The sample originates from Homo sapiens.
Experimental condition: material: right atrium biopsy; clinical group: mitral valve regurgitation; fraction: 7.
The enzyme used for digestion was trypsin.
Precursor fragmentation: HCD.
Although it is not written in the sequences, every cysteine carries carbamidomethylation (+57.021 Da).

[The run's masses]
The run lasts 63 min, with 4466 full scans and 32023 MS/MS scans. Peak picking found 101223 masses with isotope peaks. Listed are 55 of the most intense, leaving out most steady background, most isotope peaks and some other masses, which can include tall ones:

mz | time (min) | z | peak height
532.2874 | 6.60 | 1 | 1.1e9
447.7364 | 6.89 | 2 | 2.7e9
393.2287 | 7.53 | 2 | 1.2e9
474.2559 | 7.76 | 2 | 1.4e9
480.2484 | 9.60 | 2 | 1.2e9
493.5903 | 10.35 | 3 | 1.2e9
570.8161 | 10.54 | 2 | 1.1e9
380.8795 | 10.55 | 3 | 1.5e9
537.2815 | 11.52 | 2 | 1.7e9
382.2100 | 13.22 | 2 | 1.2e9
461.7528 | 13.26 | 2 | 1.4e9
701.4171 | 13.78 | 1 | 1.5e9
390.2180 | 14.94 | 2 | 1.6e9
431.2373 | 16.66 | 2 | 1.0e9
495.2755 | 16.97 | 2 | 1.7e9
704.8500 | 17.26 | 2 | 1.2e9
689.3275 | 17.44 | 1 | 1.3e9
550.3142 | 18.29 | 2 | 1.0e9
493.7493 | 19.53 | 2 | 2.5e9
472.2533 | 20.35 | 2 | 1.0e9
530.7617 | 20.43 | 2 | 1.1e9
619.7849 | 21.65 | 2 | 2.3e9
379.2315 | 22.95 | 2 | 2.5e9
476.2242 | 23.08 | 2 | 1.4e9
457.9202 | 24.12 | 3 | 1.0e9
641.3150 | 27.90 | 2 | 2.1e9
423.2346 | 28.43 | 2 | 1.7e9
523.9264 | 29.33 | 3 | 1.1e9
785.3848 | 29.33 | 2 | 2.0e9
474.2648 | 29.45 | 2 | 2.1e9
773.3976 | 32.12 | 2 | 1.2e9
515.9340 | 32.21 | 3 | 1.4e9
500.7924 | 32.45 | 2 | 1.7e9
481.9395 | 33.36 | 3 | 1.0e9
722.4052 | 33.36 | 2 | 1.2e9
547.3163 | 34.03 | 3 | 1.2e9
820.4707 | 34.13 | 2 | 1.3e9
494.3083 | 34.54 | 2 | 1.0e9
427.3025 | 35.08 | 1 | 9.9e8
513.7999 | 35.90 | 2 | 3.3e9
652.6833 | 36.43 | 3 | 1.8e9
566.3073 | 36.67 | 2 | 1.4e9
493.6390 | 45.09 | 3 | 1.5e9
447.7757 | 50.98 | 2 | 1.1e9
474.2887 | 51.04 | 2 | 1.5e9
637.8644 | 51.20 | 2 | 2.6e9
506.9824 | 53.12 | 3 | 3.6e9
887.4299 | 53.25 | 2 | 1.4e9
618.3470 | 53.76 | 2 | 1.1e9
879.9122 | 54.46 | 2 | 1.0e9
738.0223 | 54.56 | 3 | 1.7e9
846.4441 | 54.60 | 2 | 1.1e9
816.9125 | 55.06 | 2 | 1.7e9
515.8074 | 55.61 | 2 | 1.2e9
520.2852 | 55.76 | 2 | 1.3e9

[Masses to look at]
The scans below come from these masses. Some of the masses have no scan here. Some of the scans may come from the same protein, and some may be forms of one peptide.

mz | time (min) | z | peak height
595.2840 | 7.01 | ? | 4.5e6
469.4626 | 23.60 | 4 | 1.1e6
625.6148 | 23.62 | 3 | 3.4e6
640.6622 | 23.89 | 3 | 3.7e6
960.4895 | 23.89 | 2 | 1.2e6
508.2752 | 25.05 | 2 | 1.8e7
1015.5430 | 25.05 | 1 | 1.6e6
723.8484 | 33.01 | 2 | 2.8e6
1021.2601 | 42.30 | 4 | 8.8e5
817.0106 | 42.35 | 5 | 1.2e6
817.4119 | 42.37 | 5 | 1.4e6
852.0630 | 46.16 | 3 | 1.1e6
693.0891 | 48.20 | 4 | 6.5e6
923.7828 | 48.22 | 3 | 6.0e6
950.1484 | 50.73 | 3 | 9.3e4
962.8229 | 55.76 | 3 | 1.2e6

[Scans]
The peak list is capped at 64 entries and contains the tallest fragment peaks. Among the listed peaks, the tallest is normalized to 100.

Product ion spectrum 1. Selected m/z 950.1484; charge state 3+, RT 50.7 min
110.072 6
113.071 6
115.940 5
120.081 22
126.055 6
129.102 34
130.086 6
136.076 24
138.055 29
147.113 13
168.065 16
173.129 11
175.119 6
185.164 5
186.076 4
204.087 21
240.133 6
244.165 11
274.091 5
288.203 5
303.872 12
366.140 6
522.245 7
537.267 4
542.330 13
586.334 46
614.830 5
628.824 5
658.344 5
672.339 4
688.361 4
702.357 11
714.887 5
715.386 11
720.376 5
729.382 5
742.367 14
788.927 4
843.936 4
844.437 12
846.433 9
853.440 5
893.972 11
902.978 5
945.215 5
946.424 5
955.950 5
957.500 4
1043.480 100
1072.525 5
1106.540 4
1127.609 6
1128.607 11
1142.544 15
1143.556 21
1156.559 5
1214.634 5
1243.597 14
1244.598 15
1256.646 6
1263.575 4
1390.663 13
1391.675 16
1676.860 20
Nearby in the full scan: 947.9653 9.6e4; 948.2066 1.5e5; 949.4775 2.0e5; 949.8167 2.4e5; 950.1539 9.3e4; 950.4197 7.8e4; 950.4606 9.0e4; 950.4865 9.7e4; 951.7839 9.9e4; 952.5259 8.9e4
Match: no confident match

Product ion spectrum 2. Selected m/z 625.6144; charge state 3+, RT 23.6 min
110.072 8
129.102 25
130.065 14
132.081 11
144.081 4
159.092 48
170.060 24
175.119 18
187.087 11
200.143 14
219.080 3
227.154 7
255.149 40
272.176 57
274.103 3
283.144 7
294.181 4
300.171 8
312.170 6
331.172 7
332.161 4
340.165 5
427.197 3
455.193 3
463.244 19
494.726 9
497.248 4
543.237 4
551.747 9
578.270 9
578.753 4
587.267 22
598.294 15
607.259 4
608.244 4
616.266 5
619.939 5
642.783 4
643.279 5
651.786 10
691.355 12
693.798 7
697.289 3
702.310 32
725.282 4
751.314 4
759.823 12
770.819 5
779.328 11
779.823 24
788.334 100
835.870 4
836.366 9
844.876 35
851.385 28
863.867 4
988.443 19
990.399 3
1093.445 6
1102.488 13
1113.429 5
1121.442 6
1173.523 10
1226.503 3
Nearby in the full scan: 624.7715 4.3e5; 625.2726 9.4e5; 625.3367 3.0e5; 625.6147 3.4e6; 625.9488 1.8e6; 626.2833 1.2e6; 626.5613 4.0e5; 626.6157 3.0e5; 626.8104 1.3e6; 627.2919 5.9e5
Match: WLGDTEANHCLDCKR
Match confidence: firm
Fragment assignments:
y1 175.119
y3 463.244
y4 578.270
y5 691.355
y6 851.385
y7 988.443
y7^2+ 494.726
y8 1102.488
y8^2+ 551.747
y9 1173.523
y9^2+ 587.267
y10^2+ 651.786
y12^2+ 759.823
y13^2+ 788.334
y14^2+ 844.876
b2 300.171
b6 702.310
y8-NH3^2+ 543.237
y9-NH3^2+ 578.753
y10-H2O^2+ 642.783
y10-NH3^2+ 643.279
y11-NH3^2+ 693.798
y12-NH3^2+ 751.314
y13-H2O^2+ 779.328
y13-NH3^2+ 779.823
y14-H2O^2+ 835.870
y14-NH3^2+ 836.366
a2 272.176
parent-NH3^3+ 619.939
int GDT 274.103
imm H 110.072
imm W 159.092

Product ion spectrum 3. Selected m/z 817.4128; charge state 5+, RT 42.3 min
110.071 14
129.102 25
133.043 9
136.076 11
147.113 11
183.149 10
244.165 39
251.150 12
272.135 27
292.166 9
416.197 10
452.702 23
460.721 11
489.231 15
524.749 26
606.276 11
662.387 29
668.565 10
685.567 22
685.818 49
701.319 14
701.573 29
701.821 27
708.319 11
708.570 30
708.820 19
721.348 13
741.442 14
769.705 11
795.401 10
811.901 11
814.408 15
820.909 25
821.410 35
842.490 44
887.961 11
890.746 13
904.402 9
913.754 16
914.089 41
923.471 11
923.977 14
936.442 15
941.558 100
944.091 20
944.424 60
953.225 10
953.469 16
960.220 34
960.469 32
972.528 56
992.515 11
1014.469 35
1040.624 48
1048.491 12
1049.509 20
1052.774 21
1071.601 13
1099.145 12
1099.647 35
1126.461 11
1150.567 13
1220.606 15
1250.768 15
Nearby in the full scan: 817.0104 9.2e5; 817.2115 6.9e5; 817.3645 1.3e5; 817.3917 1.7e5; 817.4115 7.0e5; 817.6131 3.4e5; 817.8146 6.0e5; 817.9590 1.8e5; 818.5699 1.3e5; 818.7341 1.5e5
Match: RDPAGHSQAGAYKTTVPCVTHAGFCCPLVVTMRPIPK selected as M+3
Match confidence: firm
Fragment assignments:
y1 147.113
y2 244.165
y6 741.442
y7 842.490
y8 941.558
y9 1040.624
y11 1250.768
y15^2+ 887.961
y16^2+ 923.471
y21^2+ 1220.606
b2 272.135
b9^2+ 460.721
b10^2+ 489.231
b11 1048.491
b11^2+ 524.749
b12^2+ 606.276
b16^2+ 820.909
b20^2+ 1049.509
b25^3+ 890.746
b26^3+ 944.091
y1-H2O 129.102
b8-H2O^2+ 416.197
b16-H2O^2+ 811.901
imm H 110.071
imm C(cam) 133.043
imm Y 136.076
b16^2+ 13C 821.410
y16^2+ 13C 923.977
b26^3+ 13C 944.424

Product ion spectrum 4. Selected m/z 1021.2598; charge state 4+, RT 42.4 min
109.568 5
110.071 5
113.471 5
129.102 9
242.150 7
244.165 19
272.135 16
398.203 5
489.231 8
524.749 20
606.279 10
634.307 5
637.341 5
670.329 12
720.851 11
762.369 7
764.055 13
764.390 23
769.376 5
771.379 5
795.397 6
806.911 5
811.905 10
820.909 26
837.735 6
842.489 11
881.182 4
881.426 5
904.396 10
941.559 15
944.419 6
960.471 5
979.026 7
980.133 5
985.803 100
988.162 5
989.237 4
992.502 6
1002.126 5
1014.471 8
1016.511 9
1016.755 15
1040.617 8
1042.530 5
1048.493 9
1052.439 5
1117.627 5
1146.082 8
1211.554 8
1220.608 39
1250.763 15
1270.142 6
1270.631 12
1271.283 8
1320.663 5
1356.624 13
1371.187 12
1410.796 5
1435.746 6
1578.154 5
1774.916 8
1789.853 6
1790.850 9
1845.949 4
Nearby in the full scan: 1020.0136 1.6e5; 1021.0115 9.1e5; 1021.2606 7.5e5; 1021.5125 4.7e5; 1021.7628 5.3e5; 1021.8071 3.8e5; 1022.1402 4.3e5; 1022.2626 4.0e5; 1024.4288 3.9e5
Match: RDPAGHSQAGAYKTTVPCVTHAGFCCPLVVTMRPIPK selected as M+2
Match confidence: firm
Fragment assignments:
y2 244.165
y7 842.489
y8 941.559
y11 1250.763
y12 1410.796
y15 1774.916
y16 1845.949
y18^2+ 1042.530
y21^2+ 1220.608
y22^2+ 1270.142
y23^2+ 1320.663
y24^2+ 1371.187
b2 272.135
b6 634.307
b10^2+ 489.231
b11 1048.493
b11^2+ 524.749
b12 1211.554
b12^2+ 606.279
b13^2+ 670.329
b14^2+ 720.851
b15^2+ 771.379
b16^2+ 820.909
b22^3+ 769.376
y1-H2O 129.102
b15-H2O^2+ 762.369
b16-H2O^2+ 811.905
parent-NH3^4+ 1016.511
imm H 110.071
parent-NH3^4+ 13C 1016.755

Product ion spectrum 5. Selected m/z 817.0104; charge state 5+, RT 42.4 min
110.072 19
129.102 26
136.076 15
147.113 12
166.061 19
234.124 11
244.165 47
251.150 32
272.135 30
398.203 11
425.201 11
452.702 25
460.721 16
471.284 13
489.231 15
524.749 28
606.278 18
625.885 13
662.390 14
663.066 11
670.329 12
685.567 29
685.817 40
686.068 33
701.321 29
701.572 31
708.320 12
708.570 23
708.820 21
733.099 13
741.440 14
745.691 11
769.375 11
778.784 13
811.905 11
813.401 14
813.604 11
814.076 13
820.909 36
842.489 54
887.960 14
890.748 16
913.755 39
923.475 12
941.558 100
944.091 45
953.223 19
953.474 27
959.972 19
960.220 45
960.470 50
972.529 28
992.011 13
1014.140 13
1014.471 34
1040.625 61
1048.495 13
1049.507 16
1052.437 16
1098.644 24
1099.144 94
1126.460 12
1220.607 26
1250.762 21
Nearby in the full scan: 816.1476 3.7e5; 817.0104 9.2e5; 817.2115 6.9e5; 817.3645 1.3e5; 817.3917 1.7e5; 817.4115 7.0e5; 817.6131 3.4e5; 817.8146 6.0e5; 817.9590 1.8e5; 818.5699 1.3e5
Match: RDPAGHSQAGAYKTTVPCVTHAGFCCPLVVTMRPIPK selected as M+1
Match confidence: firm
Fragment assignments:
y1 147.113
y2 244.165
y6 741.440
y7 842.489
y8 941.558
y8^2+ 471.284
y9 1040.625
y11 1250.762
y11^2+ 625.885
y15^2+ 887.960
y16^2+ 923.475
y17^2+ 992.011
y21^2+ 1220.607
y21^3+ 814.076
b2 272.135
b8^2+ 425.201
b9^2+ 460.721
b10^2+ 489.231
b11 1048.495
b11^2+ 524.749
b12^2+ 606.278
b13^2+ 670.329
b16^2+ 820.909
b20^2+ 1049.507
b21^3+ 745.691
b22^3+ 769.375
b25^3+ 890.748
b26^3+ 944.091
b28^3+ 1014.140
y1-H2O 129.102
b16-H2O^2+ 811.905
parent-NH3^5+ 813.401
imm H 110.072
imm Y 136.076
parent-NH3^5+ 13C 813.604
b28^3+ 13C 1014.471

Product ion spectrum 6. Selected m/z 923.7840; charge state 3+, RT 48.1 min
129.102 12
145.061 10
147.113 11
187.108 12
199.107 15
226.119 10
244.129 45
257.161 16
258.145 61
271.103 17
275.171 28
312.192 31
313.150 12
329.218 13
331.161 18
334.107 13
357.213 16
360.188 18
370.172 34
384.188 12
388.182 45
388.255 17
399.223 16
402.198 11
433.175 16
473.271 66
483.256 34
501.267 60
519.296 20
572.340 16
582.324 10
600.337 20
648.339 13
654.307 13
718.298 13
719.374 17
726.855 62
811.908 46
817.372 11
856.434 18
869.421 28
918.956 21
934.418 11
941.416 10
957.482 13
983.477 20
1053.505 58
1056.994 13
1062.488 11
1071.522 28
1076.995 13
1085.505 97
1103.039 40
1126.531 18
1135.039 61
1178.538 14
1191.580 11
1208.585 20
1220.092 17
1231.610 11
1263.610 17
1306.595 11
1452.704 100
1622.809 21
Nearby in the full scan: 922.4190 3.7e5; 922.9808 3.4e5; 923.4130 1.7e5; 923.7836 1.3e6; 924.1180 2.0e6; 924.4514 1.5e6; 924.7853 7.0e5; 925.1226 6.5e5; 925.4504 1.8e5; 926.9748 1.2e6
Match: SGVSGIVGM(ox)EVDGLPFHNTHAEMIQK
Match confidence: firm
Fragment assignments:
y1 147.113
y2 275.171
y3 388.255
y4 519.296
y5 648.339
y6 719.374
y6^2+ 360.188
y7 856.434
y8 957.482
y9 1071.522
y10 1208.585
y12 1452.704
y12^2+ 726.855
y14 1622.809
y14^2+ 811.908
y15^2+ 869.421
y16^2+ 918.956
y17^2+ 983.477
y18^2+ 1056.994
y19^2+ 1085.505
y20^2+ 1135.039
y21^2+ 1191.580
y22^2+ 1220.092
y23^2+ 1263.610
b2 145.061
b3 244.129
b4 331.161
b5 388.182
b6 501.267
b7 600.337
y1-H2O 129.102
y2-H2O 257.161
y2-NH3 258.145
y9-H2O 1053.505
y19-NH3^2+ 1076.995
y20-CH4SO^2+ 1103.039
y20-NH3^2+ 1126.531
y23-CH4SO^2+ 1231.610
b3-H2O 226.119
b4-H2O 313.150
b5-H2O 370.172
b6-H2O 483.256
b7-H2O 582.324
a6 473.271
a7 572.340
int VS 187.108
int GM(ox)E 334.107
int VSGI 357.213
int VGM(ox)E 433.175

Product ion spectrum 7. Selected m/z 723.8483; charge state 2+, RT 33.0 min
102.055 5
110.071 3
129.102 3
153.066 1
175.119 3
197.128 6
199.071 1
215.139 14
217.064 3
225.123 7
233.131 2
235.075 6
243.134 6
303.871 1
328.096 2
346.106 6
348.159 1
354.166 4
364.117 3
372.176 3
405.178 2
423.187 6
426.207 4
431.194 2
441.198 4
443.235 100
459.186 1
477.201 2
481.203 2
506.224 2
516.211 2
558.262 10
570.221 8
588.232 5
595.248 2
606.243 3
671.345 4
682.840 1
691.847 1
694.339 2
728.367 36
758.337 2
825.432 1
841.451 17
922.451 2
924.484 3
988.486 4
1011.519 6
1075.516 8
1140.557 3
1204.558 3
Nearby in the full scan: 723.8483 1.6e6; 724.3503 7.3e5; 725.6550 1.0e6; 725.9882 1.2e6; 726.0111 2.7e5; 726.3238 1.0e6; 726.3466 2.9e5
Match: ELESM(ox)IGIDPGNR
Match confidence: firm
Fragment assignments:
y1 175.119
y4 443.235
y5 558.262
y6 671.345
y7 728.367
y8 841.451
y9 988.486
y10 1075.516
y11 1204.558
b2 243.134
b3 372.176
b5 606.243
y4-NH3 426.207
y9-CH4SO 924.484
y10-CH4SO 1011.519
y11-CH4SO 1140.557
b2-H2O 225.123
b3-H2O 354.166
b4-H2O 441.198
b5-H2O 588.232
b7-H2O 758.337
b8-CH4SO 825.432
a1 102.055
a2 215.139
parent-CH4SO^2+ 691.847
int SM(ox)-H2O 217.064
int SM(ox) 235.075
int ESM(ox)-H2O 346.106
int SM(ox)I 348.159
int ESM(ox) 364.117
int SM(ox)IG 405.178
int LESM(ox) 477.201

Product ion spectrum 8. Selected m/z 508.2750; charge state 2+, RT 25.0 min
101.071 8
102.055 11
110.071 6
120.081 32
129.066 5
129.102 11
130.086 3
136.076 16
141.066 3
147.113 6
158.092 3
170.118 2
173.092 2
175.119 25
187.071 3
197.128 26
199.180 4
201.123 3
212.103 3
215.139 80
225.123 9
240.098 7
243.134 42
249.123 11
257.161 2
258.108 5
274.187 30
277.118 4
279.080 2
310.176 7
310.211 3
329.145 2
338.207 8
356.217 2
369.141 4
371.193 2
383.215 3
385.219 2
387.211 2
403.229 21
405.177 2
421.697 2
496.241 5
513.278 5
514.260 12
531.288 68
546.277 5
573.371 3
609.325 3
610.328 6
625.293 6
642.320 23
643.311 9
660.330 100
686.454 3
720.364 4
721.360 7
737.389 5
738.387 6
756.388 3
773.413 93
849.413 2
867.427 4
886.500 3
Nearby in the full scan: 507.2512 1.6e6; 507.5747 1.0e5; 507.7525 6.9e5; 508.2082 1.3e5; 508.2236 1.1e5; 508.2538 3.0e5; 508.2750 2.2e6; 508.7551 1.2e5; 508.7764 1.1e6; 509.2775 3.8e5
Match: ELLEQEVR
Match confidence: firm
Fragment assignments:
y1 175.119
y2 274.187
y3 403.229
y4 531.288
y5 660.330
y6 773.413
y6^2+ 387.211
y7 886.500
b2 243.134
b3 356.217
y1-NH3 158.092
y2-NH3 257.161
y3-H2O 385.219
y4-H2O 513.278
y4-NH3 514.260
y5-H2O 642.320
y6-NH3 756.388
b2-H2O 225.123
b3-H2O 338.207
a1 102.055
a2 215.139
int EQ-H2O 240.098
int EQ 258.108
int LEQ 371.193
imm Q 101.071

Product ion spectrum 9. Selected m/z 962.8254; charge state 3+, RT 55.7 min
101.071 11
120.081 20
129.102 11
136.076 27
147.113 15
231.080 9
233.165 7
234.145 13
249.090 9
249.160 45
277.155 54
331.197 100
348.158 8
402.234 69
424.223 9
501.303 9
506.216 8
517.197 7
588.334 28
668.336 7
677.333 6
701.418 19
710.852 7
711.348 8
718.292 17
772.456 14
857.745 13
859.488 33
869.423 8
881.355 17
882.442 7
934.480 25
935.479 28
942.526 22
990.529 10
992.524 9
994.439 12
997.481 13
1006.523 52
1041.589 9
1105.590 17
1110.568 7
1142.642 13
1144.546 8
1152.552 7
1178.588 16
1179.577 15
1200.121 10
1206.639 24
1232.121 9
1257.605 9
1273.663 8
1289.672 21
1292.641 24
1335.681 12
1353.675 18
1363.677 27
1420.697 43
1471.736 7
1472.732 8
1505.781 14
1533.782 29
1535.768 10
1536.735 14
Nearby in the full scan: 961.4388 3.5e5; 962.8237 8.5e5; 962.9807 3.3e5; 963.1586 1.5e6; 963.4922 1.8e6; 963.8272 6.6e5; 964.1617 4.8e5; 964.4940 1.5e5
Match: IYFPIRDSWNAGIM(ox)TVM(ox)SALSVAPSK
Match confidence: firm
Fragment assignments:
y1 147.113
y2 234.145
y3 331.197
y4 402.234
y5 501.303
y6 588.334
y7 701.418
y8 772.456
y9 859.488
y10 1006.523
y11 1105.590
y12 1206.639
y13 1353.675
y23^2+ 1232.121
b2 277.155
b3 424.223
b8 992.524
b9 1178.588
b10 1292.641
b11 1363.677
b12 1420.697
b12^2+ 710.852
b13 1533.782
y1-H2O 129.102
y10-CH4SO 942.526
y11-CH4SO 1041.589
y12-CH4SO 1142.642
y13-CH4SO 1289.672
y13-H2O^2+ 668.336
y15-H2O 1505.781
y23-CH4SO^2+ 1200.121
a2 249.160
a11 1335.681
int M(ox)T-H2O 231.080
int M(ox)T 249.090
int M(ox)TV 348.158
imm F 120.081
imm Y 136.076
b12^2+ 13C 711.348

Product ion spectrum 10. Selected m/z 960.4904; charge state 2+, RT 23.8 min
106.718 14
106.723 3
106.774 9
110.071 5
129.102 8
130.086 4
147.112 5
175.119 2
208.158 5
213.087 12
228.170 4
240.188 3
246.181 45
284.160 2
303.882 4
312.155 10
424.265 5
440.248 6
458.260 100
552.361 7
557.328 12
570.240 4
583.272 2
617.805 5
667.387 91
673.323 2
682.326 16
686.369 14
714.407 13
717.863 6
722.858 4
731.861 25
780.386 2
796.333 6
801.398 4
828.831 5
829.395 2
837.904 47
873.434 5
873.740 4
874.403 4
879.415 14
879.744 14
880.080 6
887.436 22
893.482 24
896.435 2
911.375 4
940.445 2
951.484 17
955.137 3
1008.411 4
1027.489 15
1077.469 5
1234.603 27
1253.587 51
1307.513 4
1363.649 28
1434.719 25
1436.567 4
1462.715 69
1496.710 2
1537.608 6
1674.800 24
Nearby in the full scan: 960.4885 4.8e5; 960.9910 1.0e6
Match: GPLRKDPEPEDEVPDVK
Match confidence: firm
Fragment assignments:
y1 147.112
y2 246.181
y4 458.260
y5 557.328
y6 686.369
y7 801.398
y9 1027.489
y11 1253.587
y13 1496.710
b4 424.265
b5 552.361
b6 667.387
b8 893.482
b11 1234.603
b11^2+ 617.805
b12 1363.649
b12^2+ 682.326
b13 1462.715
b13^2+ 731.861
b14^2+ 780.386
b15 1674.800
b15^2+ 837.904
b16^2+ 887.436
y1-H2O 129.102
y1-NH3 130.086
y2-H2O 228.170
y4-H2O 440.248
b12-H2O^2+ 673.323
b13-H2O^2+ 722.858
b15-NH3^2+ 829.395
a13 1434.719
parent-H2O^2+ 951.484
int DP 213.087
int VPD 312.155
int PEDEV 570.240

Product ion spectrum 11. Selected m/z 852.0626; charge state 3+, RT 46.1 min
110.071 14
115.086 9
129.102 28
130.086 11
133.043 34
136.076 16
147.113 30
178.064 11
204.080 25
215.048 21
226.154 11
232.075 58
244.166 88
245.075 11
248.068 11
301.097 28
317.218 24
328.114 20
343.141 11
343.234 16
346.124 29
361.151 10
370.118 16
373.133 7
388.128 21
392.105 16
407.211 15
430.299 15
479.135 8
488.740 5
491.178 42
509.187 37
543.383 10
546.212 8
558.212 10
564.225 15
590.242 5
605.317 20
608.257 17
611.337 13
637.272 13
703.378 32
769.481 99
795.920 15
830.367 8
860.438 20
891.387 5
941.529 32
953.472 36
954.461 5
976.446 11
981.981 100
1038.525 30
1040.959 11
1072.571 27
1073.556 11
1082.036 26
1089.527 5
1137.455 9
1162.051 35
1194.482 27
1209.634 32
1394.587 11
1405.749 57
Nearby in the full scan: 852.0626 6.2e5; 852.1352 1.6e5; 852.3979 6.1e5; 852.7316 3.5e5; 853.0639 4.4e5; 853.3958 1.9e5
Match: ACCSLGGEQ(deam)GQPVHMGDPELLGIK
Match confidence: good
Fragment assignments:
y1 147.113
y3 317.218
y4 430.299
y5 543.383
y7 769.481
y9 941.529
y10 1072.571
y11 1209.634
y11^2+ 605.317
y13 1405.749
y13^2+ 703.378
y15^2+ 795.920
y16^2+ 860.438
y18^2+ 953.472
y19^2+ 981.981
y20^2+ 1038.525
y21^2+ 1082.036
y22^2+ 1162.051
b2 232.075
b3 392.105
b4 479.135
y1-H2O 129.102
y1-NH3 130.086
a2 204.080
int CS 248.068
int CSL-H2O 343.141
int CSL 361.151
int GGEQ(deam) 373.133
int PVHMGD 637.272
imm H 110.071
imm C(cam) 133.043

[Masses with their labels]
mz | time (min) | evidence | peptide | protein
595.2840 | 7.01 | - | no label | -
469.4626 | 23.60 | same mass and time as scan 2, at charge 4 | WLGDTEANHCLDCKR | FYCO1
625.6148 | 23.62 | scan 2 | WLGDTEANHCLDCKR | FYCO1
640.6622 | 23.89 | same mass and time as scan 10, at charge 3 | GPLRKDPEPEDEVPDVK | MRPS5
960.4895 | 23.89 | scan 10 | GPLRKDPEPEDEVPDVK | MRPS5
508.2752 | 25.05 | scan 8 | ELLEQEVR | FYCO1
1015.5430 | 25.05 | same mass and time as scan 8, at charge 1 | ELLEQEVR | FYCO1
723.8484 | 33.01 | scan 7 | ELESM(ox)IGIDPGNR | DGLUCY (or a close relative)
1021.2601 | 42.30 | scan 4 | RDPAGHSQAGAYKTTVPCVTHAGFCCPLVVTMRPIPK selected as M+2 | DGLUCY (or a close relative)
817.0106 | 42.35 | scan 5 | RDPAGHSQAGAYKTTVPCVTHAGFCCPLVVTMRPIPK selected as M+1 | DGLUCY (or a close relative)
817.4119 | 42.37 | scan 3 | RDPAGHSQAGAYKTTVPCVTHAGFCCPLVVTMRPIPK selected as M+3 | DGLUCY (or a close relative)
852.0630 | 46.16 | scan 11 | ACCSLGGEQ(deam)GQPVHMGDPELLGIK | DGLUCY (or a close relative)
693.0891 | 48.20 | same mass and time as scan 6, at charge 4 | SGVSGIVGM(ox)EVDGLPFHNTHAEMIQK | DGLUCY (or a close relative)
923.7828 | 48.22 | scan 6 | SGVSGIVGM(ox)EVDGLPFHNTHAEMIQK | DGLUCY (or a close relative)
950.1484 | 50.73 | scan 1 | no label | -
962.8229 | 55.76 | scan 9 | IYFPIRDSWNAGIM(ox)TVM(ox)SALSVAPSK | MICOS13

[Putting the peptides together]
- Scans 2 and 8: 2 peptides of FYVE and coiled-coil domain-containing protein 1 (FYCO1, Q9BQS8). These scans cover residues 502-509 and 1170-1184 of its 1478 residues.
- Scans 3, 4, 5, 6, 7 and 11: 4 peptides of Isoform 2 of D-glutamate cyclase, mitochondrial (DGLUCY, Q7Z3D6-2). These scans cover residues 140-176, 185-208, 302-314 and 587-612 of its 621 residues. Each could also come from a close relative.